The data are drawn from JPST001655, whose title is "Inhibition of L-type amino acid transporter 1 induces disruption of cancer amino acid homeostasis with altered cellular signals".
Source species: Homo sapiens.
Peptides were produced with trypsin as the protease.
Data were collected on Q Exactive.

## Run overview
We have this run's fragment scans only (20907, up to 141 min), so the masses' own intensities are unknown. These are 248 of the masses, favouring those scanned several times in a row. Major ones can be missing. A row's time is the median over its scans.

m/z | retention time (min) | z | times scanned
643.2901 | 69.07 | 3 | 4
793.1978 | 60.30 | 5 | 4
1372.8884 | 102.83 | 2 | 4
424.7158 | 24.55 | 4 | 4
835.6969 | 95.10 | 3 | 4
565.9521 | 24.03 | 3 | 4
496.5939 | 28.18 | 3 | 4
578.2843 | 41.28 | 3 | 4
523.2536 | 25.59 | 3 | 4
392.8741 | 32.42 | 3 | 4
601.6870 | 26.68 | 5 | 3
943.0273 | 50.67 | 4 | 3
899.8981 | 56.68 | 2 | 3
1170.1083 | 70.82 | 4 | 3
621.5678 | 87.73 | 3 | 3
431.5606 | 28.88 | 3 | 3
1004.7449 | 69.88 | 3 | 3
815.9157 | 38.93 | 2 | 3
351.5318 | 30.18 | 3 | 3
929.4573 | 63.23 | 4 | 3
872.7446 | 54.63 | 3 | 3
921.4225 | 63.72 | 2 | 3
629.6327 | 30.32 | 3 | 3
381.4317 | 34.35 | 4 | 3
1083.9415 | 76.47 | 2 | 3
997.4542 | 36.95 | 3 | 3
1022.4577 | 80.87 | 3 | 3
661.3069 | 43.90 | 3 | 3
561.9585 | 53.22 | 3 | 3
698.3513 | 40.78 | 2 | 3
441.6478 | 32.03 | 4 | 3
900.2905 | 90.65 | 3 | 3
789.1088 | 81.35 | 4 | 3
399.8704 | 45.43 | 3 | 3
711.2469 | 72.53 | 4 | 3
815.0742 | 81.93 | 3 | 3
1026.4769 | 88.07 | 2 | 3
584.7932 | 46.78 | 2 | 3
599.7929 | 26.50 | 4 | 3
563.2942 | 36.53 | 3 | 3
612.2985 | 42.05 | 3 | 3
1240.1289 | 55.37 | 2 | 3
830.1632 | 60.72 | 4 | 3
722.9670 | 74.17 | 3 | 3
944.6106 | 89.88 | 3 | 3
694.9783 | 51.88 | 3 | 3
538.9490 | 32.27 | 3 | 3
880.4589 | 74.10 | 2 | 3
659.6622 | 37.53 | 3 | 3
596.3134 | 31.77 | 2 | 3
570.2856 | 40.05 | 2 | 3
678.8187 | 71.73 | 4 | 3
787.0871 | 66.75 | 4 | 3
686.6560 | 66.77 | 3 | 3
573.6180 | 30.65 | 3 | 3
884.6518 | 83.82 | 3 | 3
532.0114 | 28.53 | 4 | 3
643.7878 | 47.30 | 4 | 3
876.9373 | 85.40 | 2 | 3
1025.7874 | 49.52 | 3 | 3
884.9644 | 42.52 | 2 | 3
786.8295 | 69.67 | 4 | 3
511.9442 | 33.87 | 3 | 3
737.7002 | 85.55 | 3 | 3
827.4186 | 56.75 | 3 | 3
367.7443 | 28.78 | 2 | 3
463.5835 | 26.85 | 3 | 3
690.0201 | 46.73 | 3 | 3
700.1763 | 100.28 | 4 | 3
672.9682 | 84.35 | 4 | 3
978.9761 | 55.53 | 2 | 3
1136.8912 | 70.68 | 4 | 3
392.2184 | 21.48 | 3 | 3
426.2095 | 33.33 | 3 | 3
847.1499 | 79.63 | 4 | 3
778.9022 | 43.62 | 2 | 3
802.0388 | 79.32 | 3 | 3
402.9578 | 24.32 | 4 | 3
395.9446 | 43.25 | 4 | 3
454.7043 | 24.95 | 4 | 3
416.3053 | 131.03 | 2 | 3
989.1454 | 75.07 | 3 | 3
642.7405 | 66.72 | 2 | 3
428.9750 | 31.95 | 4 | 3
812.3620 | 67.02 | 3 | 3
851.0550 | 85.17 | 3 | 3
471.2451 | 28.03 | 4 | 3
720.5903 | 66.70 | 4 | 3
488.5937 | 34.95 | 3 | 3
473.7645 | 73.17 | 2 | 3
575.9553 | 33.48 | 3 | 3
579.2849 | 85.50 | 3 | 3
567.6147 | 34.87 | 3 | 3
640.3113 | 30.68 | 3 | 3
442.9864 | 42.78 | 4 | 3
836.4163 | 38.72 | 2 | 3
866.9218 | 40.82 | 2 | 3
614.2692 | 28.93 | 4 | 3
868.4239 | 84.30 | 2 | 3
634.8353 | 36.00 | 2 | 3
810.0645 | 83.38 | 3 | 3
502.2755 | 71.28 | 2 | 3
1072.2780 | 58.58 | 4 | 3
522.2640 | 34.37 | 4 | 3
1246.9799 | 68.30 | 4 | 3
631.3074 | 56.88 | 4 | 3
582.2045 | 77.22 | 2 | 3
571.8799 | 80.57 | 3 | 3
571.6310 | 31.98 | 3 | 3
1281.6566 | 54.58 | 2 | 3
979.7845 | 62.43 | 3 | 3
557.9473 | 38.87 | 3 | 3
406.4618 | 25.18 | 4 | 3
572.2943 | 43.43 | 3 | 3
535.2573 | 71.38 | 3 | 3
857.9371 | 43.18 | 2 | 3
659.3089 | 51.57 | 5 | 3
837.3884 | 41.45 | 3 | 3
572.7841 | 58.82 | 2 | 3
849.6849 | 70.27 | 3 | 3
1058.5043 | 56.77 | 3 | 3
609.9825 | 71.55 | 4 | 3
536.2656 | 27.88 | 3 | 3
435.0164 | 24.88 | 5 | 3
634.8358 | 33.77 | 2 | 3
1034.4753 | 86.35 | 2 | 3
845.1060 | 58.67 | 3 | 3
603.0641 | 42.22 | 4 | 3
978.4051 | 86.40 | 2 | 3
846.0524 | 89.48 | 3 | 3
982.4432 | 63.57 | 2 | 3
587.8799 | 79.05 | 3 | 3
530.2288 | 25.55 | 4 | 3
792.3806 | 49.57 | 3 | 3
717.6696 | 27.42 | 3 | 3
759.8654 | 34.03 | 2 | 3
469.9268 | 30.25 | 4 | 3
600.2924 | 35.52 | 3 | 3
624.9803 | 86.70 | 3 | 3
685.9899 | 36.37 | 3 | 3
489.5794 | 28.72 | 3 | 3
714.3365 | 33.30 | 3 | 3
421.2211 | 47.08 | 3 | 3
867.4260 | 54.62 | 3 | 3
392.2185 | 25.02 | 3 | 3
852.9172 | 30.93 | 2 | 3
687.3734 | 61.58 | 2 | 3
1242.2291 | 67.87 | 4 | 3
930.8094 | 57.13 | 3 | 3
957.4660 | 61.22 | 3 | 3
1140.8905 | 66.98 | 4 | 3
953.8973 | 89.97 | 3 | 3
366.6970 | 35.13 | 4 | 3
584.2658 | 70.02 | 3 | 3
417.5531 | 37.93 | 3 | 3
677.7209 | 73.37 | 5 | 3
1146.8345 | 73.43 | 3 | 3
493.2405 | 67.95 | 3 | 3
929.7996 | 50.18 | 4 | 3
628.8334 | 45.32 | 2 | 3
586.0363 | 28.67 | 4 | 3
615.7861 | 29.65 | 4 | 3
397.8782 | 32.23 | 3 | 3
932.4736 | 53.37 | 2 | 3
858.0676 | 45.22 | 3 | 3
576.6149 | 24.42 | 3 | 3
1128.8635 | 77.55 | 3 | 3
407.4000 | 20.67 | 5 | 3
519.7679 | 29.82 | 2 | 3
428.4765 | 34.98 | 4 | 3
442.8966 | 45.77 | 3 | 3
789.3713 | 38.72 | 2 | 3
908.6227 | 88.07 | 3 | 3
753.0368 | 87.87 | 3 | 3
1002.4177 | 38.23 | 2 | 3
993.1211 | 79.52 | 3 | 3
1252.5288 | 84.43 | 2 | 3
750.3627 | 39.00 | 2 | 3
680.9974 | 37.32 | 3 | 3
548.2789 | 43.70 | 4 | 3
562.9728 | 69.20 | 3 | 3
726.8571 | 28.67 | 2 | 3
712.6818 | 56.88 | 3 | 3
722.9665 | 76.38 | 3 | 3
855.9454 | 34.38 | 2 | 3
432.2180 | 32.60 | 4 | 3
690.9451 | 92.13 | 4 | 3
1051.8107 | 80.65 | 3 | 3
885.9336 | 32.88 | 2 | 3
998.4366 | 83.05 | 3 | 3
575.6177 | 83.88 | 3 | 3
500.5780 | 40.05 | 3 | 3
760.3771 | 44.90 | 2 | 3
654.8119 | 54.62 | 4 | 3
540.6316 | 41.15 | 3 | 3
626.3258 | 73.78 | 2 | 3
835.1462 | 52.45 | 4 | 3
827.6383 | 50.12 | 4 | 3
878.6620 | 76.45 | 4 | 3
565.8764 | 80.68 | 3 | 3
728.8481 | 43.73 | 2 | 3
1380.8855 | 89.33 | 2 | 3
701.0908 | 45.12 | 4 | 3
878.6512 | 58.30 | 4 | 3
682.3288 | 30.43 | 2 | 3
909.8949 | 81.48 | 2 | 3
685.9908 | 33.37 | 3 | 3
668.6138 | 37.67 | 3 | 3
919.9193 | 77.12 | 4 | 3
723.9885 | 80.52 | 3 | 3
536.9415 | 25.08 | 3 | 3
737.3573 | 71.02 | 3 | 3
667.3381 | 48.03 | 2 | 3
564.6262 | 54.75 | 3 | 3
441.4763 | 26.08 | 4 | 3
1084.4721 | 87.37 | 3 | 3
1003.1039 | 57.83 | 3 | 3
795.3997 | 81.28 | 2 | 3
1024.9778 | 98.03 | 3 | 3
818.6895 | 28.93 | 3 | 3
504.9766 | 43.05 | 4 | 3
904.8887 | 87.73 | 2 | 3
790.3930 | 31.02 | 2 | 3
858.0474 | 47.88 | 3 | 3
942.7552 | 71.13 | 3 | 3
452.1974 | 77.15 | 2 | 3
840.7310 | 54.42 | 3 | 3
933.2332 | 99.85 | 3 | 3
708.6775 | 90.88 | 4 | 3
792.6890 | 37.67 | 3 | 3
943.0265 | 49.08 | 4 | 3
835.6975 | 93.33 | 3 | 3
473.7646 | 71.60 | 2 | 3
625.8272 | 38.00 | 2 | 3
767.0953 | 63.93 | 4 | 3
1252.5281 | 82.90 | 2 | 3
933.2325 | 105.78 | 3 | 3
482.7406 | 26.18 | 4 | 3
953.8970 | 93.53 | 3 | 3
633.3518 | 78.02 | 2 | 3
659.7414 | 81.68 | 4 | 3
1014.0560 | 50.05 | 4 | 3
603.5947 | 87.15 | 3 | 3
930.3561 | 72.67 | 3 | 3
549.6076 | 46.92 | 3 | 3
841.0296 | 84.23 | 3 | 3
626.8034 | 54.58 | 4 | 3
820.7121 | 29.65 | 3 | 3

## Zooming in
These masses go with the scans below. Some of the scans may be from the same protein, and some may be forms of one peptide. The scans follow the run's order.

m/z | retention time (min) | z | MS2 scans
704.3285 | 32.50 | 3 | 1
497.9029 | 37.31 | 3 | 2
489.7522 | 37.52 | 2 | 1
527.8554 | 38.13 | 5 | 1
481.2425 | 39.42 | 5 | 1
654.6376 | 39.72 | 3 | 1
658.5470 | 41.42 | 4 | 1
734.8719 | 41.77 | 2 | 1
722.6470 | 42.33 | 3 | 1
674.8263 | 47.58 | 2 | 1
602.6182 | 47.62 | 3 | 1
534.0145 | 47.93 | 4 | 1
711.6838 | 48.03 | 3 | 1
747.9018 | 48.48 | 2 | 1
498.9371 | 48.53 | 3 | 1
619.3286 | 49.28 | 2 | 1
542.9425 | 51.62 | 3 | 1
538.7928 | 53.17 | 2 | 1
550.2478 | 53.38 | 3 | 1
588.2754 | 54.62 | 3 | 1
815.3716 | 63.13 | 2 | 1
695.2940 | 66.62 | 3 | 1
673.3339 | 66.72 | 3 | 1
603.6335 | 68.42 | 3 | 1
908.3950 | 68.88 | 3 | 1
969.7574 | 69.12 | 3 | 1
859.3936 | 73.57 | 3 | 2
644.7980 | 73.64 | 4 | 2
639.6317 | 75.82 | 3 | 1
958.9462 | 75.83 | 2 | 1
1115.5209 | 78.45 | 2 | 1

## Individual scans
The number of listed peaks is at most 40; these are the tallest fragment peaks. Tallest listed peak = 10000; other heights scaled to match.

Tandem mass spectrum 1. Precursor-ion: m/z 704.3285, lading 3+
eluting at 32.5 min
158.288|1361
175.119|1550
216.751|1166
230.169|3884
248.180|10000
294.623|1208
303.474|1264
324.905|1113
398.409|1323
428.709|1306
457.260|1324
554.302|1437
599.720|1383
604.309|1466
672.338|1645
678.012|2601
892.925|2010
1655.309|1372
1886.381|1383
Match: no peptide assigned

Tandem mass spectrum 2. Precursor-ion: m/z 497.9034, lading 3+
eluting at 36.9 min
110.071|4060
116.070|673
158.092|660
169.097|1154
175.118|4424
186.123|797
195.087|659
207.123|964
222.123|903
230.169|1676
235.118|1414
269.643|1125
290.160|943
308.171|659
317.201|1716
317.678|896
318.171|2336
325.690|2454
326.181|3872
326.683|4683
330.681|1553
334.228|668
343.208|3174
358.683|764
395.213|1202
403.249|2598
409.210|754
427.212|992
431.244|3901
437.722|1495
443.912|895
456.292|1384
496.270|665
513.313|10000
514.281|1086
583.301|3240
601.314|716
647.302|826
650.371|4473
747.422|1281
Match: [TMT6plex]-SNM[Oxidation]S[Phospho]PHGLPAR
Confidence: 99%
Close rivals: -
Fragment assignments: y_1 +R = 175.118; y_3 +PA = 343.208; y_4 +L = 456.292; y_5 +G = 513.313; y_6 +H = 650.371; y_6²⁺ = 325.690; y_7 +P = 747.422; b_1 +[TMT6plex]-S = 317.201; b_2 +N = 431.244; y_1-NH3 = 158.092; y_3-NH3 = 326.181; b_3-CH4SO = 514.281; b_4-H3PO4 = 647.302; a_2 = 403.249; int(PA) = 169.097; int(HG) = 195.087; int(PH-CO) = 207.123; int(PH) = 235.118; int(HGL) = 308.171; imm(H) = 110.071; whole tag = 230.169

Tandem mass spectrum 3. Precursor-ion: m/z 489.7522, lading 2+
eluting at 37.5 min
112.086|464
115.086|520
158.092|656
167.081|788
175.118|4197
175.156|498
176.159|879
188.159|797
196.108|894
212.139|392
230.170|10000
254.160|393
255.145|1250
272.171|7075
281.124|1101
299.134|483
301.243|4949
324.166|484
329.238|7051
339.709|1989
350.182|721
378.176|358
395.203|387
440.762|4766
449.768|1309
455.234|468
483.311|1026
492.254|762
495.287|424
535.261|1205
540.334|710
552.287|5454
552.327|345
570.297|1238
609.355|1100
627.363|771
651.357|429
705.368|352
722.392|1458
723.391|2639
Match: [TMT6plex]-VPGGS[Phospho]PR
Confidence: 99%
Close rivals: -
Fragment assignments: y_1 +R = 175.118; y_2 +P = 272.171; b_1 +[TMT6plex]-V = 329.238; b_3 +PG = 483.311; b_4 +G = 540.334; y_1-NH3 = 158.092; y_2-H2O = 254.160; y_2-NH3 = 255.145; y_5-H3PO4 = 455.234; y_6-H3PO4 = 552.287; b_5-H3PO4 = 609.355; a_1 = 301.243; precursor-H3PO4²⁺ = 440.762; imm(R-NH3) = 112.086; whole tag = 230.170

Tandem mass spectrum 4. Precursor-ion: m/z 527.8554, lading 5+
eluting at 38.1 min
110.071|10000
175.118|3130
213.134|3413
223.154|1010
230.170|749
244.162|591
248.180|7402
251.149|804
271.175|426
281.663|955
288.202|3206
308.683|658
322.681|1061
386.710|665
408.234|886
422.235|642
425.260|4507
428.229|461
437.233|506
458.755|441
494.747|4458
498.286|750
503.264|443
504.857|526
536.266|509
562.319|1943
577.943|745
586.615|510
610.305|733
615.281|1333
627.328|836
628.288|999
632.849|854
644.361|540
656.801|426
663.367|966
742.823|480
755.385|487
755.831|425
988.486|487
Match: not identified

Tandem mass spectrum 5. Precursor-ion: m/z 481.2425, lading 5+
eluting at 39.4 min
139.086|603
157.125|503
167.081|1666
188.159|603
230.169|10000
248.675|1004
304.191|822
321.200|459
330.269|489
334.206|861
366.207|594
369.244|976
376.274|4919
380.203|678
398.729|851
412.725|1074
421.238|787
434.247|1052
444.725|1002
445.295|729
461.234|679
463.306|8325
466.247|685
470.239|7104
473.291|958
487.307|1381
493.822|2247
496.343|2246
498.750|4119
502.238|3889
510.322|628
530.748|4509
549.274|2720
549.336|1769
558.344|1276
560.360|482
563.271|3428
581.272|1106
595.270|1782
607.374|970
Match: [TMT6plex]-RPM[Oxidation]EEDGEEK[TMT6plex]S[Phospho]PSK[TMT6plex]
Confidence: 98%
Close rivals: -
Fragment assignments: y_1 +K[TMT6plex] = 376.274; y_2 +S = 463.306; y_3 +P = 560.360; b_4²⁺ = 380.203; b_5²⁺ +E = 444.725; b_6²⁺ +D = 502.238; b_7²⁺ +G = 530.748; b_8²⁺ +E = 595.270; y_2-H2O = 445.295; y_5-H3PO4²⁺ = 493.822; y_6-H3PO4²⁺ = 558.344; whole tag = 230.169

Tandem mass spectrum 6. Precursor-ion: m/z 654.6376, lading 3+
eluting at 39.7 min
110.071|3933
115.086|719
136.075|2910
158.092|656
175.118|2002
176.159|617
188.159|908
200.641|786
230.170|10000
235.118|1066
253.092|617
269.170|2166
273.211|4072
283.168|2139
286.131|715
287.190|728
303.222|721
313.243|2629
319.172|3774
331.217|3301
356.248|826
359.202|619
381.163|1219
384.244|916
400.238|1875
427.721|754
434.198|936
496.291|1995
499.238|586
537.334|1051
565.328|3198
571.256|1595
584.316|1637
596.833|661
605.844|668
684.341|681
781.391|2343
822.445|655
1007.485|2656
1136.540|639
Match: [TMT6plex]-TPHYGS[Phospho]QTPLHDGSR
Confidence: 85%
Close rivals: [TMT6plex]-TPHYGSQT[Phospho]PLHDGSR (confidence 10%)
These differ only in where the modification sits.
Fragment assignments for the leading candidate: y_1 +R = 175.118; y_3 +GS = 319.172; y_4 +D = 434.198; y_5 +H = 571.256; y_5²⁺ = 286.131; y_6 +L = 684.341; y_7 +P = 781.391; b_1 +[TMT6plex]-T = 331.217; b_3 +PH = 565.328; b_3²⁺ = 283.168; y_1-NH3 = 158.092; y_11-H3PO4 = 1136.540; b_6-H3PO4²⁺ = 427.721; a_1 = 303.222; a_3 = 537.334; int(PH) = 235.118; int(HD) = 253.092; imm(H) = 110.071; imm(Y) = 136.075; whole tag = 230.170

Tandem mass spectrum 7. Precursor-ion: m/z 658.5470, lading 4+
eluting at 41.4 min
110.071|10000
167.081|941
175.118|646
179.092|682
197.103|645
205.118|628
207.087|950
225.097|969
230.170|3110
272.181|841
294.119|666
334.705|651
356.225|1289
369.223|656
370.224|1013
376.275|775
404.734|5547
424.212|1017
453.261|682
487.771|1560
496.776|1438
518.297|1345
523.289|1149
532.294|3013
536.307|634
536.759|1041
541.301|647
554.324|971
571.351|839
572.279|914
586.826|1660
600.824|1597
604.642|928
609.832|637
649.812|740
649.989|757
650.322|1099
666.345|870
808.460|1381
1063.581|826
Match: [TMT6plex]-RGQPAS[Phospho]PSAHMVSHSHS[Phospho]PSVVS
Confidence: 55%
Close rivals: [TMT6plex]-RGQPAS[Phospho]PSAHMVSHSHSPS[Phospho]VVS (confidence 15%); [TMT6plex]-RGQPAS[Phospho]PSAHMVSHS[Phospho]HSPSVVS (confidence 10%); [TMT6plex]-RGQPAS[Phospho]PSAHMVS[Phospho]HSHSPSVVS (confidence 10%)
These differ only in where the modification sits.
Fragment assignments for the leading candidate: y_2 +VS = 205.118; b_3 +[TMT6plex]-RGQ = 571.351; b_4²⁺ +P = 334.705; b_5²⁺ +A = 370.224; b_10²⁺ = 649.812; b_3-NH3 = 554.324; b_6-H3PO4 = 808.460; b_6-H3PO4²⁺ = 404.734; b_7-H3PO4²⁺ = 453.261; b_8-H3PO4²⁺ = 496.776; b_8-H2O²⁺ = 536.759; b_9-H3PO4 = 1063.581; b_9-H3PO4²⁺ = 532.294; b_9-H2O²⁺ = 572.279; b_10-H3PO4²⁺ = 600.824; b_11-H3PO4²⁺ = 666.345; int(SH-CO) = 197.103; int(SH-H2O) = 207.087; int(SH) = 225.097; imm(H) = 110.071; whole tag = 230.170

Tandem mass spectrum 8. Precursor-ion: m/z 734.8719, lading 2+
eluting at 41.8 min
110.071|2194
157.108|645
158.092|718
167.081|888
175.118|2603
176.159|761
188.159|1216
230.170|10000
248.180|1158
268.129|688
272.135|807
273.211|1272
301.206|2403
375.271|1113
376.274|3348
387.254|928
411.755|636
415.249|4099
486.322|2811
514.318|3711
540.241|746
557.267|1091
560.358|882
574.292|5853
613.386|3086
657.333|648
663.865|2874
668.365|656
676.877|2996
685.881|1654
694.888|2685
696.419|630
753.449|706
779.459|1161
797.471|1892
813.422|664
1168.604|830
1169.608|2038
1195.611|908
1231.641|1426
Match: [TMT6plex]-ANVVTT[Phospho]PSTNR
Confidence: 90%
Close rivals: [TMT6plex]-ANVVT[Phospho]TPSTNR (confidence 5%)
These differ only in where the modification sits.
Fragment assignments for the leading candidate: y_1 +R = 175.118; y_5 = 574.292; b_1 +[TMT6plex]-A = 301.206; b_2 +N = 415.249; b_3 +V = 514.318; b_4 +V = 613.386; y_1-H2O = 157.108; y_1-NH3 = 158.092; y_2-NH3 = 272.135; y_5-NH3 = 557.267; y_6-H3PO4 = 657.333; b_5-H2O = 696.419; b_6-H3PO4 = 797.471; a_1 = 273.211; a_2 = 387.254; a_3 = 486.322; precursor-H3PO4²⁺ = 685.881; whole tag = 230.170

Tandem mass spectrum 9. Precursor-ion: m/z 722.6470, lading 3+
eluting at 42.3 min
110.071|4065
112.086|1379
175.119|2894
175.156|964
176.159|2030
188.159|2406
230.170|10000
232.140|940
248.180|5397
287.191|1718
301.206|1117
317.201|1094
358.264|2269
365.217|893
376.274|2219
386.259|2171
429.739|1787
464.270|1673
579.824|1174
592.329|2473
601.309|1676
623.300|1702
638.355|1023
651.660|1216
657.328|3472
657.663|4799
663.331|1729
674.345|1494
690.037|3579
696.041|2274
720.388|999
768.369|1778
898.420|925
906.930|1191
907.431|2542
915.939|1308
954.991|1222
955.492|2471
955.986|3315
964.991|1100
Match: [TMT6plex]-SFQQS[Phospho]SLSRDS[Phospho]QGHGR
Confidence: 50%
Close rivals: [TMT6plex]-SFQQSS[Phospho]LSRDS[Phospho]QGHGR (confidence 25%); [TMT6plex]-SFQQSSLS[Phospho]RDS[Phospho]QGHGR (confidence 10%)
These differ only in where the modification sits.
Fragment assignments for the leading candidate: y_1 +R = 175.119; y_2 +G = 232.140; b_1 +[TMT6plex]-S = 317.201; b_2 +F = 464.270; b_3 +Q = 592.329; b_4 +Q = 720.388; y_6-H3PO4 = 623.300; b_10-H3PO4²⁺ = 674.345; imm(H) = 110.071; imm(R-NH3) = 112.086; whole tag = 230.170

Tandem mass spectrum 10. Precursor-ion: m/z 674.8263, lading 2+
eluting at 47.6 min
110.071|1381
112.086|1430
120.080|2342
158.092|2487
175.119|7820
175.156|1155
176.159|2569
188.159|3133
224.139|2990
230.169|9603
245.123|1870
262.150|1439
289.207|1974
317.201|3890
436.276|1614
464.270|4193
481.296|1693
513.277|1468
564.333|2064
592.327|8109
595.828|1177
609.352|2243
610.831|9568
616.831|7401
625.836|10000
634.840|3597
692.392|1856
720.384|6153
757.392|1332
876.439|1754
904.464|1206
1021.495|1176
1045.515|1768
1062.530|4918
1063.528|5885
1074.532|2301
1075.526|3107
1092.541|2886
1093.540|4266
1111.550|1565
Match: [TMT6plex]-SFQQSS[Phospho]LSR
Confidence: 60%
Close rivals: [TMT6plex]-SFQQS[Phospho]SLSR (confidence 35%)
These differ only in where the modification sits.
Fragment assignments for the leading candidate: y_1 +R = 175.119; y_2 +S = 262.150; b_1 +[TMT6plex]-S = 317.201; b_2 +F = 464.270; b_3 +Q = 592.327; b_4 +Q = 720.384; y_1-NH3 = 158.092; y_2-NH3 = 245.123; b_6-H3PO4 = 876.439; a_1 = 289.207; a_2 = 436.276; a_3 = 564.333; a_4 = 692.392; precursor-H3PO4²⁺ = 625.836; imm(R-NH3) = 112.086; imm(F) = 120.080; whole tag = 230.169

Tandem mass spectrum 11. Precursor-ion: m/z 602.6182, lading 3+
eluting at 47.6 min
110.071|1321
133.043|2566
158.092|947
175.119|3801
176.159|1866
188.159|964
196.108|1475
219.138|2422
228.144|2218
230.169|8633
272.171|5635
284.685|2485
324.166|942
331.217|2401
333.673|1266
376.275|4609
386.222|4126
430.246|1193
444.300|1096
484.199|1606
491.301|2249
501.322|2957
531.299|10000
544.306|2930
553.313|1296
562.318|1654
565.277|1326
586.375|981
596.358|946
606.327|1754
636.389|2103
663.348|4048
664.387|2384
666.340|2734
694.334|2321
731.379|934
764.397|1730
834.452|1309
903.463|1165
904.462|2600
Match: [TMT6plex]-SS[Phospho]PIC[Carbamidomethyl]STTGDDK[TMT6plex]
Confidence: 85%
Close rivals: [TMT6plex]-S[Phospho]SPIC[Carbamidomethyl]STTGDDK[TMT6plex] (confidence 15%)
These differ only in where the modification sits.
Fragment assignments for the leading candidate: y_1 +K[TMT6plex] = 376.275; y_2 +D = 491.301; y_3 +D = 606.327; y_4 +G = 663.348; y_5 +T = 764.397; b_2 +[TMT6plex]-SS[Phospho] = 484.199; b_4 +PI = 694.334; b_2-H3PO4 = 386.222; b_4-H3PO4 = 596.358; a_4 = 666.340; imm(C(cam)) = 133.043; whole tag = 230.169

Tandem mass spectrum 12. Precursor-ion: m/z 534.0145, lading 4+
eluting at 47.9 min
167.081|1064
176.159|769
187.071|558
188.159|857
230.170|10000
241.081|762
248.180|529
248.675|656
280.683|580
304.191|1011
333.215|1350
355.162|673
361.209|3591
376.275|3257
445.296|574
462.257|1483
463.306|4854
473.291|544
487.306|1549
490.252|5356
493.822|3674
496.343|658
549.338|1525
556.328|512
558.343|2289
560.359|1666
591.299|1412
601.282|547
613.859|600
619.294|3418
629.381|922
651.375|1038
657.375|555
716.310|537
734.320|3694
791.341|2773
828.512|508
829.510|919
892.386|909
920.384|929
Relative to scan 5, this peptide measures about 269.15 Da lighter. Shared peaks include scan 5's y_1, y_2 and y_3.
Match: [TMT6plex]-MEEDGEEK[TMT6plex]S[Phospho]PSK[TMT6plex]
Confidence: 99%
Close rivals: -
Fragment assignments: y_1 +K[TMT6plex] = 376.275; y_2 +S = 463.306; y_3 +P = 560.359; y_3²⁺ = 280.683; b_1 +[TMT6plex]-M = 361.209; b_2 +E = 490.252; b_3 +E = 619.294; b_4 +D = 734.320; b_5 +G = 791.341; b_6 +E = 920.384; y_2-H2O = 445.296; y_4-H3PO4 = 629.381; y_5-H3PO4²⁺ = 493.822; y_6-H3PO4²⁺ = 558.343; y_8-H3PO4²⁺ = 651.375; b_3-H2O = 601.282; b_4-H2O = 716.310; a_1 = 333.215; a_2 = 462.257; a_3 = 591.299; a_6 = 892.386; int(GE) = 187.071; int(EK[TMT6plex]) = 487.306; whole tag = 230.170

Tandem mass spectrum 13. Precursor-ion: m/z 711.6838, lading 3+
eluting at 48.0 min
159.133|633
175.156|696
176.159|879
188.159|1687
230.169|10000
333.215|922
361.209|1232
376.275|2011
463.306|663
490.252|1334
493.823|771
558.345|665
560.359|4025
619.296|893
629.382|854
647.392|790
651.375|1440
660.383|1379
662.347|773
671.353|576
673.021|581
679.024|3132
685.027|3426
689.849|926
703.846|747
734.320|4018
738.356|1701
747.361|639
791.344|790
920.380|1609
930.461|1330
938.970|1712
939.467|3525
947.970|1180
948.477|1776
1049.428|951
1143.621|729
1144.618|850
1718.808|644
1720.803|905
Same neutral mass as scan 12, at another charge and at about the same time. The peaks in common include scan 12's b_2, b_3, b_4, b_5, b_6, y_1, y_2 and y_3.
Match: [TMT6plex]-MEEDGEEK[TMT6plex]S[Phospho]PSK[TMT6plex]
Confidence: 99%
Close rivals: -
Fragment assignments: y_1 +K[TMT6plex] = 376.275; y_2 +S = 463.306; y_3 +P = 560.359; b_1 +[TMT6plex]-M = 361.209; b_2 +E = 490.252; b_3 +E = 619.296; b_4 +D = 734.320; b_5 +G = 791.344; b_6 +E = 920.380; b_7 +E = 1049.428; b_8²⁺ +K[TMT6plex] = 703.846; y_4-H3PO4 = 629.382; y_5-H3PO4²⁺ = 493.823; y_6-H3PO4²⁺ = 558.345; y_8-H3PO4²⁺ = 651.375; b_9-H3PO4²⁺ = 738.356; a_1 = 333.215; precursor-H3PO4³⁺ = 679.024; whole tag = 230.169

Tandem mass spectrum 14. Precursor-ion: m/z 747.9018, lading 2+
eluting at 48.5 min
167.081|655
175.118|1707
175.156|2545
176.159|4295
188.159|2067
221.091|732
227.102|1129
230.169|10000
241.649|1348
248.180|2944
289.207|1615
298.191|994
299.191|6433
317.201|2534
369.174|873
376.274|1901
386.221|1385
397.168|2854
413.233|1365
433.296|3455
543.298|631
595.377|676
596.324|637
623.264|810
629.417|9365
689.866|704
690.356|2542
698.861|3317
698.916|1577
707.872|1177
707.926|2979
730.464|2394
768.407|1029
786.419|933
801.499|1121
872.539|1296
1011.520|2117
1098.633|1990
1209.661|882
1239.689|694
Match: [TMT6plex]-S[Phospho]PEAATPVGK[TMT6plex]
Confidence: 99%
Close rivals: -
Fragment assignments: y_1 +K[TMT6plex] = 376.274; y_2 +G = 433.296; y_4 +PV = 629.417; y_5 +T = 730.464; y_6 +A = 801.499; y_7 +A = 872.539; y_9 +PE = 1098.633; b_1 +[TMT6plex]-S[Phospho] = 397.168; b_3 +PE = 623.264; b_4-H3PO4 = 596.324; b_6-H3PO4 = 768.407; a_1 = 369.174; precursor-H3PO4²⁺ = 698.916; whole tag = 230.169

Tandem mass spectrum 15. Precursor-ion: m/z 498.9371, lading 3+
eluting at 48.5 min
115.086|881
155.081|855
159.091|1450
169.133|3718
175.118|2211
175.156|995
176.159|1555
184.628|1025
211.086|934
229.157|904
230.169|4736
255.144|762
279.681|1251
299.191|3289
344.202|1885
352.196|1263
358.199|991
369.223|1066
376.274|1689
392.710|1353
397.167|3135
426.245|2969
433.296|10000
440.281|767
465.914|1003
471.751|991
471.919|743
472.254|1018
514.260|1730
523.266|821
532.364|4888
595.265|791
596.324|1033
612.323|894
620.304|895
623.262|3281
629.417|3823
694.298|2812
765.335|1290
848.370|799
The same neutral mass as scan 14, at another charge and at about the same time. The peaks in common include that scan's b_1, b_3, y_1, y_2 and y_4.
Match: [TMT6plex]-S[Phospho]PEAATPVGK[TMT6plex]
Confidence: 99%
Close rivals: -
Fragment assignments: y_1 +K[TMT6plex] = 376.274; y_2 +G = 433.296; y_3 +V = 532.364; y_4 +P = 629.417; b_1 +[TMT6plex]-S[Phospho] = 397.167; b_3 +PE = 623.262; b_4 +A = 694.298; b_5 +A = 765.335; b_4-H3PO4 = 596.324; b_6-H2O = 848.370; a_3 = 595.265; whole tag = 230.169

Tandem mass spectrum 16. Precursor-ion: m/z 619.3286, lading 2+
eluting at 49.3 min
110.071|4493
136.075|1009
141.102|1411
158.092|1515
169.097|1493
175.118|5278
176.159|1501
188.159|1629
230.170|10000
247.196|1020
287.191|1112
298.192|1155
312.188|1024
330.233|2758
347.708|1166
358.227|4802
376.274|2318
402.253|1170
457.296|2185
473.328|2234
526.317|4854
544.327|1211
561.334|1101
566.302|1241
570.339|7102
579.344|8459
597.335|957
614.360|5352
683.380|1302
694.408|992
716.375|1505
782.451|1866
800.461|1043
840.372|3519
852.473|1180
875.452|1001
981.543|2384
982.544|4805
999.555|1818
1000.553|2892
Match: [TMT6plex]-QVS[Phospho]PAASLR
Confidence: 99%
Close rivals: -
Fragment assignments: y_1 +R = 175.118; y_6 = 614.360; b_1 +[TMT6plex]-Q = 358.227; b_2 +V = 457.296; y_1-NH3 = 158.092; y_6-NH3 = 597.335; y_7-H3PO4 = 683.380; y_8-H3PO4 = 782.451; b_3-H3PO4 = 526.317; b_5-H3PO4 = 694.408; b_7-H3PO4 = 852.473; a_1 = 330.233; precursor-H3PO4²⁺ = 570.339; whole tag = 230.170

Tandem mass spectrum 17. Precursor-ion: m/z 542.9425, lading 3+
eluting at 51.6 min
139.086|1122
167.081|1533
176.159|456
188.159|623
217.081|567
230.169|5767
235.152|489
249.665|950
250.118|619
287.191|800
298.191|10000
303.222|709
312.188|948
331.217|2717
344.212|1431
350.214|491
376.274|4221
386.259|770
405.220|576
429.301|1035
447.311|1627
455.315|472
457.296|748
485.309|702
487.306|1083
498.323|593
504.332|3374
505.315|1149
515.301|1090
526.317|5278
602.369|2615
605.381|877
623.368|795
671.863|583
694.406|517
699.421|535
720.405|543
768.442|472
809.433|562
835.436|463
Match: unknown

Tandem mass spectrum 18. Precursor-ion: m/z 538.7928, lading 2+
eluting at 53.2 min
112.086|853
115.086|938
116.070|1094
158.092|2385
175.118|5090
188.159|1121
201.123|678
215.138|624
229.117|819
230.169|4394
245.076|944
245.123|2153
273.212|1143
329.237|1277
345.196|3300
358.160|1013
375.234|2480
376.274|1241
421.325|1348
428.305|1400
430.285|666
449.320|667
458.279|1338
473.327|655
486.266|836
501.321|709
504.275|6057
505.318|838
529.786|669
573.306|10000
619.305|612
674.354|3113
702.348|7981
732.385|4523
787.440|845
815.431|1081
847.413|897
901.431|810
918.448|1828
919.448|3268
Match: [TMT6plex]-DLDELSR
Confidence: 99%
Close rivals: -
Fragment assignments: y_1 +R = 175.118; y_3 +LS = 375.234; y_4 +E = 504.275; y_5 +D = 619.305; y_6 +L = 732.385; b_1 +[TMT6plex]-D = 345.196; b_2 +L = 458.279; b_3 +D = 573.306; b_4 +E = 702.348; b_5 +L = 815.431; y_1-NH3 = 158.092; y_2-NH3 = 245.123; y_4-H2O = 486.266; a_2 = 430.285; a_4 = 674.354; a_5 = 787.440; precursor-H2O²⁺ = 529.786; int(LS) = 201.123; int(LD) = 229.117; int(DE) = 245.076; int(LDE) = 358.160; imm(R-NH3) = 112.086; whole tag = 230.169

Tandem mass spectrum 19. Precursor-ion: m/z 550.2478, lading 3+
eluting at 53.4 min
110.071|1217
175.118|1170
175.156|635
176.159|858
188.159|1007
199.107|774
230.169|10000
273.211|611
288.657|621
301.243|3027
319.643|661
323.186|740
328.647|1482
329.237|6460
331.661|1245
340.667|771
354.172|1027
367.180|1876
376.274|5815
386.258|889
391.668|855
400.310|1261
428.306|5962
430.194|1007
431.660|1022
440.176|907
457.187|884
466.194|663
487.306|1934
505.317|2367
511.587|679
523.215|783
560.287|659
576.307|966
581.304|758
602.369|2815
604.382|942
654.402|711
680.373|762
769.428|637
Match: unidentified

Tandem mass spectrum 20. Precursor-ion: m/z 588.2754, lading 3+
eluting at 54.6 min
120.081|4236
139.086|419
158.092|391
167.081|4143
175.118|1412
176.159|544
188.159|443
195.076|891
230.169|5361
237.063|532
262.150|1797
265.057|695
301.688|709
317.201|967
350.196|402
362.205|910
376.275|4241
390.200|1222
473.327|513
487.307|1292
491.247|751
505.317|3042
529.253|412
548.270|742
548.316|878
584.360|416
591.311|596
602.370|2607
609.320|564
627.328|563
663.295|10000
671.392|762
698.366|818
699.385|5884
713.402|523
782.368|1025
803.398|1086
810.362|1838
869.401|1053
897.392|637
Match: [TMT6plex]-C[Carbamidomethyl]TGDFSPS[Phospho]PEK[TMT6plex]
Confidence: 98%
Close rivals: -
Fragment assignments: y_1 +K[TMT6plex] = 376.275; y_2 +E = 505.317; y_3 +P = 602.370; y_3²⁺ = 301.688; b_1 +[TMT6plex]-C[Carbamidomethyl] = 390.200; b_2 +T = 491.247; b_3 +G = 548.270; b_4 +D = 663.295; b_5 +F = 810.362; b_6 +S = 897.392; y_2-H2O = 487.307; y_3-H2O = 584.360; y_4-H3PO4 = 671.392; a_1 = 362.205; a_5 = 782.368; a_6 = 869.401; int(PS[Phospho]-CO) = 237.063; int(PS[Phospho]) = 265.057; imm(F) = 120.081; whole tag = 230.169

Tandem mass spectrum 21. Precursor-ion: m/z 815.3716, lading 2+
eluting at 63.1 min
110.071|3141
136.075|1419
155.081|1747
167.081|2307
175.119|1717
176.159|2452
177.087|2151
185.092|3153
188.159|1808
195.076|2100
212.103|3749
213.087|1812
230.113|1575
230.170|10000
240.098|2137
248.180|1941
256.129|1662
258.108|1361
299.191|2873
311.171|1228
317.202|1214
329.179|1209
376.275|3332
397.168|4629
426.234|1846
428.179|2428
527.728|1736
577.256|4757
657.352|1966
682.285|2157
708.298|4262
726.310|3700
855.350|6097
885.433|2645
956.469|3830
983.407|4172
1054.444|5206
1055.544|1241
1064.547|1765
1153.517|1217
Match: [TMT6plex]-S[Phospho]PTMEQAVQTASA
Confidence: 95%
Close rivals: [TMT6plex]-SPT[Phospho]MEQAVQTASA (confidence 5%)
These differ only in where the modification sits.
Fragment assignments for the leading candidate: y_2 +SA = 177.087; b_1 +[TMT6plex]-S[Phospho] = 397.168; b_4 +PTM = 726.310; b_5 +E = 855.350; b_6 +Q = 983.407; b_7 +A = 1054.444; b_8 +V = 1153.517; y_3-H2O = 230.113; b_3-H2O = 577.256; b_4-H2O = 708.298; b_6-H3PO4 = 885.433; b_7-H3PO4 = 956.469; b_8-H3PO4 = 1055.544; int(EQ-H2O) = 240.098; int(EQ) = 258.108; int(VQT-H2O) = 311.171; int(VQT) = 329.179; whole tag = 230.170

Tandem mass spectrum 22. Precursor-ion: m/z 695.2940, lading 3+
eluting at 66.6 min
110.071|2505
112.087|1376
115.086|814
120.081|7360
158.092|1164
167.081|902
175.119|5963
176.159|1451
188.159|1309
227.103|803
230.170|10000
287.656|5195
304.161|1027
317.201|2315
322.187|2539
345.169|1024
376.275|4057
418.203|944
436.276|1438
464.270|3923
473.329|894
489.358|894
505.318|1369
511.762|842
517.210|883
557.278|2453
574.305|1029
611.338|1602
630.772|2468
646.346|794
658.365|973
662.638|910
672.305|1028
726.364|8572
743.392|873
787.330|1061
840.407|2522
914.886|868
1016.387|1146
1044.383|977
Match: [TMT6plex]-SFFDNIS[Phospho]C[Carbamidomethyl]DDNRER
Confidence: 99%
Close rivals: -
Fragment assignments: y_1 +R = 175.119; y_2 +E = 304.161; y_4 +NR = 574.305; y_4²⁺ = 287.656; y_5²⁺ +D = 345.169; b_1 +[TMT6plex]-S = 317.201; b_2 +F = 464.270; b_3 +F = 611.338; b_4 +D = 726.364; b_5 +N = 840.407; y_1-NH3 = 158.092; y_4-NH3 = 557.278; y_5-NH3 = 672.305; y_6-NH3 = 787.330; y_8-H3PO4²⁺ = 517.210; y_10-H3PO4²⁺ = 630.772; a_2 = 436.276; precursor-H3PO4³⁺ = 662.638; imm(R-NH3) = 112.087; imm(F) = 120.081; whole tag = 230.170

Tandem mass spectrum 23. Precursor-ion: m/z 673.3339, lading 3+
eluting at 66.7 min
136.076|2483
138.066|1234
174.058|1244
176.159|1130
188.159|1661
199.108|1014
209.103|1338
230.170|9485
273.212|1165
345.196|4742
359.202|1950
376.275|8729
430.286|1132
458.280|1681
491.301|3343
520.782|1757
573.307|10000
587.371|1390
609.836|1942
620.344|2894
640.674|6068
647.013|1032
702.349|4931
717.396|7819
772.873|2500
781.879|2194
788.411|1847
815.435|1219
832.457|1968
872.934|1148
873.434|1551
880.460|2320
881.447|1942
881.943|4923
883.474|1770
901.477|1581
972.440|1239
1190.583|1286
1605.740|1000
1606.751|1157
Compared with scan 18, the neutral mass is about 941.41 Da heavier. Shared peaks include scan 18's b_1, b_2, b_3, b_4 and b_5.
Match: [TMT6plex]-DLDELS[Phospho]RYPEDK[TMT6plex]
Confidence: 99%
Close rivals: -
Fragment assignments: y_1 +K[TMT6plex] = 376.275; y_2 +D = 491.301; y_3 +E = 620.344; y_4 +P = 717.396; y_4²⁺ = 359.202; y_5 +Y = 880.460; b_1 +[TMT6plex]-D = 345.196; b_2 +L = 458.280; b_3 +D = 573.307; b_4 +E = 702.349; b_5 +L = 815.435; y_8-H3PO4²⁺ = 609.836; y_11-H3PO4²⁺ = 788.411; b_7-H3PO4²⁺ = 520.782; b_11-H3PO4²⁺ = 772.873; a_2 = 430.286; precursor-H3PO4³⁺ = 640.674; imm(Y) = 136.076; whole tag = 230.170

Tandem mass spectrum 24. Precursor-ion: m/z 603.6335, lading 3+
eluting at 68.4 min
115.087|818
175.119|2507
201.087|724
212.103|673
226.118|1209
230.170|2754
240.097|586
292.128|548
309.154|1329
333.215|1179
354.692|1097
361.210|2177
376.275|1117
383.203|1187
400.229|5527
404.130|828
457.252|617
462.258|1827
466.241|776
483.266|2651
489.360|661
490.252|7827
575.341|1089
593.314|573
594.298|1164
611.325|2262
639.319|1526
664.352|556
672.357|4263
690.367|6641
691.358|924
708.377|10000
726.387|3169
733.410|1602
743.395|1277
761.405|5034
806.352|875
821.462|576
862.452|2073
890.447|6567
Match: [TMT6plex]-MEISAELPQT[Phospho]PQR
Confidence: 99%
Close rivals: -
Fragment assignments: y_1 +R = 175.119; y_3 +PQ = 400.229; y_6 +PQT[Phospho] = 806.352; b_1 +[TMT6plex]-M = 361.210; b_2 +E = 490.252; b_4 +IS = 690.367; b_5 +A = 761.405; b_6 +E = 890.447; y_3-NH3 = 383.203; y_4-H3PO4 = 483.266; y_5-H3PO4 = 611.325; y_6-H3PO4 = 708.377; y_6-H3PO4²⁺ = 354.692; y_7-H3PO4 = 821.462; b_4-H2O = 672.357; b_5-H2O = 743.395; a_1 = 333.215; a_2 = 462.258; a_3 = 575.341; a_5 = 733.410; a_6 = 862.452; int(AE) = 201.087; int(PQ) = 226.118; whole tag = 230.170

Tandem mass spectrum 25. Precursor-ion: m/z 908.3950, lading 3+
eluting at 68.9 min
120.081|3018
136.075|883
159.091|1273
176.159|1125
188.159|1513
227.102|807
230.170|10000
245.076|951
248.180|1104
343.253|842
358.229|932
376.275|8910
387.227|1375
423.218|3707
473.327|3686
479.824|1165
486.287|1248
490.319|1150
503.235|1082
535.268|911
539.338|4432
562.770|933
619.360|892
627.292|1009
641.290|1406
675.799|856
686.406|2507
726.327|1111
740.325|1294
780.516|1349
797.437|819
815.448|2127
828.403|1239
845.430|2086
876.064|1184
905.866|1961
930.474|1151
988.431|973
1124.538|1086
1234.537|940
Match: [TMT6plex]-TNREDC[Carbamidomethyl]FES[Phospho]ESEDEFYK[TMT6plex]
Confidence: 98%
Close rivals: -
Fragment assignments: y_1 +K[TMT6plex] = 376.275; y_2 +Y = 539.338; y_3 +F = 686.406; y_4 +E = 815.448; y_5 +D = 930.474; b_5 = 845.430; b_5²⁺ = 423.218; b_6²⁺ +C[Carbamidomethyl] = 503.235; b_8²⁺ +FE = 641.290; y_4-H2O = 797.437; b_5-NH3 = 828.403; b_6-NH3 = 988.431; b_9-H3PO4²⁺ = 675.799; b_10-H3PO4²⁺ = 740.325; b_13-H3PO4²⁺ = 905.866; int(ED) = 245.076; imm(F) = 120.081; imm(Y) = 136.075; whole tag = 230.170

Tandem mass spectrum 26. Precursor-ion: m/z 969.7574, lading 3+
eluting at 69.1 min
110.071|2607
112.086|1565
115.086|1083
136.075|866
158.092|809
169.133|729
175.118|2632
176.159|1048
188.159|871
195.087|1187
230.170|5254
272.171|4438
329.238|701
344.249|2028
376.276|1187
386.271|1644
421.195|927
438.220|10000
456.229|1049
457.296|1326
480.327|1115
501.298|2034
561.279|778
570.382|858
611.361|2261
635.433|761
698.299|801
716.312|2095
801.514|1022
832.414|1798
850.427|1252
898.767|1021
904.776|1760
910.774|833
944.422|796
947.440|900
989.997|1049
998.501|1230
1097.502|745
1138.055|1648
Match: [TMT6plex]-RDSFDDRGPS[Phospho]LNPVLDYDHGS[Phospho]R
Confidence: 55%
Close rivals: [TMT6plex]-RDS[Phospho]FDDRGPSLNPVLDYDHGS[Phospho]R (confidence 35%)
These differ only in where the modification sits.
Fragment assignments for the leading candidate: y_1 +R = 175.118; b_1 +[TMT6plex]-R = 386.271; b_2 +D = 501.298; b_5 +SFD = 850.427; b_7²⁺ +DR = 561.279; y_1-NH3 = 158.092; y_4-H3PO4 = 438.220; y_6-H3PO4 = 716.312; y_8-H3PO4 = 944.422; b_5-H2O = 832.414; b_6-H2O = 947.440; b_16-H3PO4²⁺ = 998.501; int(HG) = 195.087; imm(H) = 110.071; imm(R-NH3) = 112.086; imm(Y) = 136.075; whole tag = 230.170

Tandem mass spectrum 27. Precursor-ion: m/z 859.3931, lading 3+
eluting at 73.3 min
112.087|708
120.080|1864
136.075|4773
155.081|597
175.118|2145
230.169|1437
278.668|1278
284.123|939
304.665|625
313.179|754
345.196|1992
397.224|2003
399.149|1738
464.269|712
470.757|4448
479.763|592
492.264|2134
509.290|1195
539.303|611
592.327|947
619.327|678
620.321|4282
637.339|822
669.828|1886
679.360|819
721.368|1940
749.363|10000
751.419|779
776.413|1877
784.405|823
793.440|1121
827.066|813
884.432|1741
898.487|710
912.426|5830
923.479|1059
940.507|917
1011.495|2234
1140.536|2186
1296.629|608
Match: [TMT6plex]-DFQEYVEPGEDFPAS[Phospho]PQRR
Confidence: 99%
Close rivals: -
Fragment assignments: y_1 +R = 175.118; y_4²⁺ +PQR = 278.668; b_1 +[TMT6plex]-D = 345.196; b_2 +F = 492.264; b_3 +Q = 620.321; b_4 +E = 749.363; b_5 +Y = 912.426; b_6 +V = 1011.495; b_7 +E = 1140.536; y_4-NH3 = 539.303; y_5-H3PO4²⁺ = 313.179; y_7-H3PO4 = 793.440; y_7-H3PO4²⁺ = 397.224; y_8-H3PO4 = 940.507; y_8-H3PO4²⁺ = 470.757; y_12-H3PO4²⁺ = 669.828; a_2 = 464.269; a_3 = 592.327; a_4 = 721.368; a_5 = 884.432; int(PG) = 155.081; int(EPG) = 284.123; int(PGED) = 399.149; imm(R-NH3) = 112.087; imm(F) = 120.080; imm(Y) = 136.075; whole tag = 230.169

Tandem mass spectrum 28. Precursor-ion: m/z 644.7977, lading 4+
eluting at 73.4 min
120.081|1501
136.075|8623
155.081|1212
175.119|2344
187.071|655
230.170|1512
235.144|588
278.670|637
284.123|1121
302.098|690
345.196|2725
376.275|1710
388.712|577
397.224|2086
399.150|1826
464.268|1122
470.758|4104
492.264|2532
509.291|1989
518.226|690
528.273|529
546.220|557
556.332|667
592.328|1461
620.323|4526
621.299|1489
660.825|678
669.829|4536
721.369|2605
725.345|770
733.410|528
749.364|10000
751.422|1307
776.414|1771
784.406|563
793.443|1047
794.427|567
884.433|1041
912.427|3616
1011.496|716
Same neutral mass as scan 27, in a different charge state and at about the same time. Shared peaks include scan 27's b_1, b_2, b_3, b_4, b_5, b_6, y_1 and y_4²⁺.
Match: [TMT6plex]-DFQEYVEPGEDFPAS[Phospho]PQRR
Confidence: 99%
Close rivals: -
Fragment assignments: y_1 +R = 175.119; y_4 +PQR = 556.332; y_4²⁺ = 278.670; b_1 +[TMT6plex]-D = 345.196; b_2 +F = 492.264; b_3 +Q = 620.323; b_4 +E = 749.364; b_5 +Y = 912.427; b_6 +V = 1011.496; y_7-H3PO4 = 793.443; y_7-H3PO4²⁺ = 397.224; y_8-H3PO4²⁺ = 470.758; y_9-H3PO4²⁺ = 528.273; y_11-H3PO4²⁺ = 621.299; y_12-H3PO4²⁺ = 669.829; a_2 = 464.268; a_3 = 592.328; a_4 = 721.369; a_5 = 884.433; int(PG) = 155.081; int(GE) = 187.071; int(EPG) = 284.123; int(GED) = 302.098; int(PGED) = 399.150; int(PGEDF) = 546.220; imm(F) = 120.081; imm(Y) = 136.075; whole tag = 230.170

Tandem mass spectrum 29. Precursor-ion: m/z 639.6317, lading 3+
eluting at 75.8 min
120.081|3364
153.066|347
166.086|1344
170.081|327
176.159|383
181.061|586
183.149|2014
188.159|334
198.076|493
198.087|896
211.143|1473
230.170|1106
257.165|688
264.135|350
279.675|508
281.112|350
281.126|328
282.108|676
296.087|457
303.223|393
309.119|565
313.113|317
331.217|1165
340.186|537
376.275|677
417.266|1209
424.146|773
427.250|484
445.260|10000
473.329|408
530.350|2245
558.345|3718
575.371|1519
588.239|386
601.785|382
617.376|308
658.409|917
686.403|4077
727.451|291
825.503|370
Match: [TMT6plex]-TNLQPLES[Phospho]TQSQDF
Confidence: 35%
Close rivals: [TMT6plex]-TNLQPLESTQS[Phospho]QDF (confidence 30%); [TMT6plex]-TNLQPLEST[Phospho]QSQDF (confidence 20%)
These differ only in where the modification sits.
Fragment assignments for the leading candidate: y_1 +F = 166.086; y_2 +D = 281.112; b_1 +[TMT6plex]-T = 331.217; b_2 +N = 445.260; b_3 +L = 558.345; b_4 +Q = 686.403; b_2-H2O = 427.250; a_1 = 303.223; a_2 = 417.266; a_3 = 530.350; a_4 = 658.409; int(PL-CO) = 183.149; int(PL) = 211.143; int(PLE) = 340.186; imm(F) = 120.081; whole tag = 230.170

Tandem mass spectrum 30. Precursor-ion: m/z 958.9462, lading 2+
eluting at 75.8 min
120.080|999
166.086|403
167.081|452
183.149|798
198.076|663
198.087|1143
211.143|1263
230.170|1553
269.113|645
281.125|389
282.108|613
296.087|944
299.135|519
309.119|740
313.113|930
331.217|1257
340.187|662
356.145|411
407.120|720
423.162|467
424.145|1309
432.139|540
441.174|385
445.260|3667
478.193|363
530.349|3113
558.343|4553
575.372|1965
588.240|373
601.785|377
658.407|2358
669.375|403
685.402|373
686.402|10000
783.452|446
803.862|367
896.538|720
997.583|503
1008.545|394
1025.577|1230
Match: [TMT6plex]-TNLQPLESTQS[Phospho]QDF
Confidence: 45%
Close rivals: [TMT6plex]-TNLQPLES[Phospho]TQSQDF (confidence 25%); [TMT6plex]-TNLQPLEST[Phospho]QSQDF (confidence 25%)
These differ only in where the modification sits.
Fragment assignments for the leading candidate: y_1 +F = 166.086; b_1 +[TMT6plex]-T = 331.217; b_2 +N = 445.260; b_3 +L = 558.343; b_4 +Q = 686.402; b_5 +P = 783.452; b_6 +L = 896.538; b_7 +E = 1025.577; y_4-H3PO4 = 478.193; b_4-NH3 = 669.375; b_7-NH3 = 1008.545; a_3 = 530.349; a_4 = 658.407; a_7 = 997.583; int(PL-CO) = 183.149; int(PL) = 211.143; int(PLE) = 340.187; imm(F) = 120.080; whole tag = 230.170

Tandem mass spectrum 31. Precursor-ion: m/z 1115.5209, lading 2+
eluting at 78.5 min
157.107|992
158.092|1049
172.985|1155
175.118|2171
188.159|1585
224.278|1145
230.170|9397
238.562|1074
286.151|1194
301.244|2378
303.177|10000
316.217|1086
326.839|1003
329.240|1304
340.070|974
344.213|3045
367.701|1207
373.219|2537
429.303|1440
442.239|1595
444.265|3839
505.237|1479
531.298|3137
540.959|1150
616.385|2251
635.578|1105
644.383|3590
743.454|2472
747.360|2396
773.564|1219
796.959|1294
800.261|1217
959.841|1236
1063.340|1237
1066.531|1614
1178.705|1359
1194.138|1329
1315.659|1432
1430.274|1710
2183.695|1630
Match: [TMT6plex]-VDSLVS[Phospho]LSEEDLESDQR
Confidence: 65%
Close rivals: [TMT6plex]-VDSLVSLS[Phospho]EEDLESDQR (confidence 30%)
These differ only in where the modification sits.
Fragment assignments for the leading candidate: y_1 +R = 175.118; y_2 +Q = 303.177; y_4 +SD = 505.237; y_6 +LE = 747.360; b_1 +[TMT6plex]-V = 329.240; b_2 +D = 444.265; b_3 +S = 531.298; b_4 +L = 644.383; b_5 +V = 743.454; y_1-H2O = 157.107; y_1-NH3 = 158.092; y_2-NH3 = 286.151; a_1 = 301.244; a_4 = 616.385; precursor-H3PO4²⁺ = 1066.531; whole tag = 230.170

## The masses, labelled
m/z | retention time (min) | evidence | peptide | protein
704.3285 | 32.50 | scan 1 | unknown | -
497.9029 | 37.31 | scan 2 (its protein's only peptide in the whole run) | [TMT6plex]-SNM[Oxidation]S[Phospho]PHGLPAR | MTA1 (rests on one peptide)
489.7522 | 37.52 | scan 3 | [TMT6plex]-VPGGS[Phospho]PR | DYNC1LI1 (or a close relative)
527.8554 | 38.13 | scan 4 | unknown | -
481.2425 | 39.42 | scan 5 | [TMT6plex]-RPM[Oxidation]EEDGEEK[TMT6plex]S[Phospho]PSK[TMT6plex] | ILF3
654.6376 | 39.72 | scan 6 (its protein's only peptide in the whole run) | [TMT6plex]-TPHYGS[Phospho]QTPLHDGSR (site uncertain) | SUPT5H (rests on one peptide)
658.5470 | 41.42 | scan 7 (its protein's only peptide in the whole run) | [TMT6plex]-RGQPAS[Phospho]PSAHMVSHSHS[Phospho]PSVVS (site uncertain) | VGLL4 (rests on one peptide)
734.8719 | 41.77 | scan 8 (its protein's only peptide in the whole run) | [TMT6plex]-ANVVTT[Phospho]PSTNR (site uncertain) | ANKHD1 (or a close relative) (rests on one peptide)
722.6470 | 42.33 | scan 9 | [TMT6plex]-SFQQS[Phospho]SLSRDS[Phospho]QGHGR (site uncertain) | MATR3
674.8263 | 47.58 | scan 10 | [TMT6plex]-SFQQSS[Phospho]LSR (site uncertain) | MATR3
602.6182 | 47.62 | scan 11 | [TMT6plex]-SS[Phospho]PIC[Carbamidomethyl]STTGDDK[TMT6plex] (site uncertain) | AKAP13
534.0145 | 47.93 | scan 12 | [TMT6plex]-MEEDGEEK[TMT6plex]S[Phospho]PSK[TMT6plex] | ILF3
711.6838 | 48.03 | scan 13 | [TMT6plex]-MEEDGEEK[TMT6plex]S[Phospho]PSK[TMT6plex] | ILF3
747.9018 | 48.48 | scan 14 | [TMT6plex]-S[Phospho]PEAATPVGK[TMT6plex] | TASOR2
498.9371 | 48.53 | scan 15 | [TMT6plex]-S[Phospho]PEAATPVGK[TMT6plex] | TASOR2
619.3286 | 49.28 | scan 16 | [TMT6plex]-QVS[Phospho]PAASLR | TASOR2
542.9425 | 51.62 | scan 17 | unknown | -
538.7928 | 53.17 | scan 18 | [TMT6plex]-DLDELSR | MATR3
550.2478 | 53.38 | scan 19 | unknown | -
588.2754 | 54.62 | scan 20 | [TMT6plex]-C[Carbamidomethyl]TGDFSPS[Phospho]PEK[TMT6plex] | TASOR2
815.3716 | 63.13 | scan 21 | [TMT6plex]-S[Phospho]PTMEQAVQTASA (site uncertain) | LSM14A
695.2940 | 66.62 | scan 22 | [TMT6plex]-SFFDNIS[Phospho]C[Carbamidomethyl]DDNRER | LSM14A
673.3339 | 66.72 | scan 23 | [TMT6plex]-DLDELS[Phospho]RYPEDK[TMT6plex] | MATR3
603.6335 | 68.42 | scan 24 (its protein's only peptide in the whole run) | [TMT6plex]-MEISAELPQT[Phospho]PQR | UBR1 (rests on one peptide)
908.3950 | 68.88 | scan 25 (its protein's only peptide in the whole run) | [TMT6plex]-TNREDC[Carbamidomethyl]FES[Phospho]ESEDEFYK[TMT6plex] | GPRASP2 (rests on one peptide)
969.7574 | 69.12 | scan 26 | [TMT6plex]-RDSFDDRGPS[Phospho]LNPVLDYDHGS[Phospho]R (site uncertain) | MATR3
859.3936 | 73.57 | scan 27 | [TMT6plex]-DFQEYVEPGEDFPAS[Phospho]PQRR | DYNC1LI1
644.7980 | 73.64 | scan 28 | [TMT6plex]-DFQEYVEPGEDFPAS[Phospho]PQRR | DYNC1LI1
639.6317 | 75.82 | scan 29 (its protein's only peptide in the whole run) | [TMT6plex]-TNLQPLES[Phospho]TQSQDF (site uncertain) | GINS2 (rests on one peptide)
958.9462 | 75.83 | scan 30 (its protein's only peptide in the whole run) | [TMT6plex]-TNLQPLESTQS[Phospho]QDF (site uncertain) | GINS2 (rests on one peptide)
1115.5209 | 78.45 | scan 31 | [TMT6plex]-VDSLVS[Phospho]LSEEDLESDQR (site uncertain) | AKAP13

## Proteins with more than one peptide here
- Scans 3, 27 and 28: 2 peptides of Cytoplasmic dynein 1 light intermediate chain 1 (DYNC1LI1, Q9Y6G9). These scans cover residues 193-211 and 401-407 of its 523 residues. 1 of the peptides could also come from a close relative.
- Scans 5, 12 and 13: 2 peptides of Interleukin enhancer-binding factor 3 (ILF3, Q12906). These scans cover residues 372-385 of its 894 residues.
- Scans 9, 10, 18, 23 and 26: 5 peptides of Matrin-3 (MATR3, P43243). These scans cover residues 4-19, 121-132 and 186-207 of its 847 residues.
- Scans 11 and 31: 2 peptides of A-kinase anchor protein 13 (AKAP13, Q12802). These scans cover residues 649-660 and 1640-1656 of its 2813 residues.
- Scans 14, 15, 16 and 20: 3 peptides of Protein TASOR 2 (TASOR2, Q5VWN6). These scans cover residues 685-694, 1085-1093 and 1534-1544 of its 2430 residues.
- Scans 21 and 22: 2 peptides of Protein LSM14 homolog A (LSM14A, Q8ND56). These scans cover residues 192-204 and 368-381 of its 463 residues.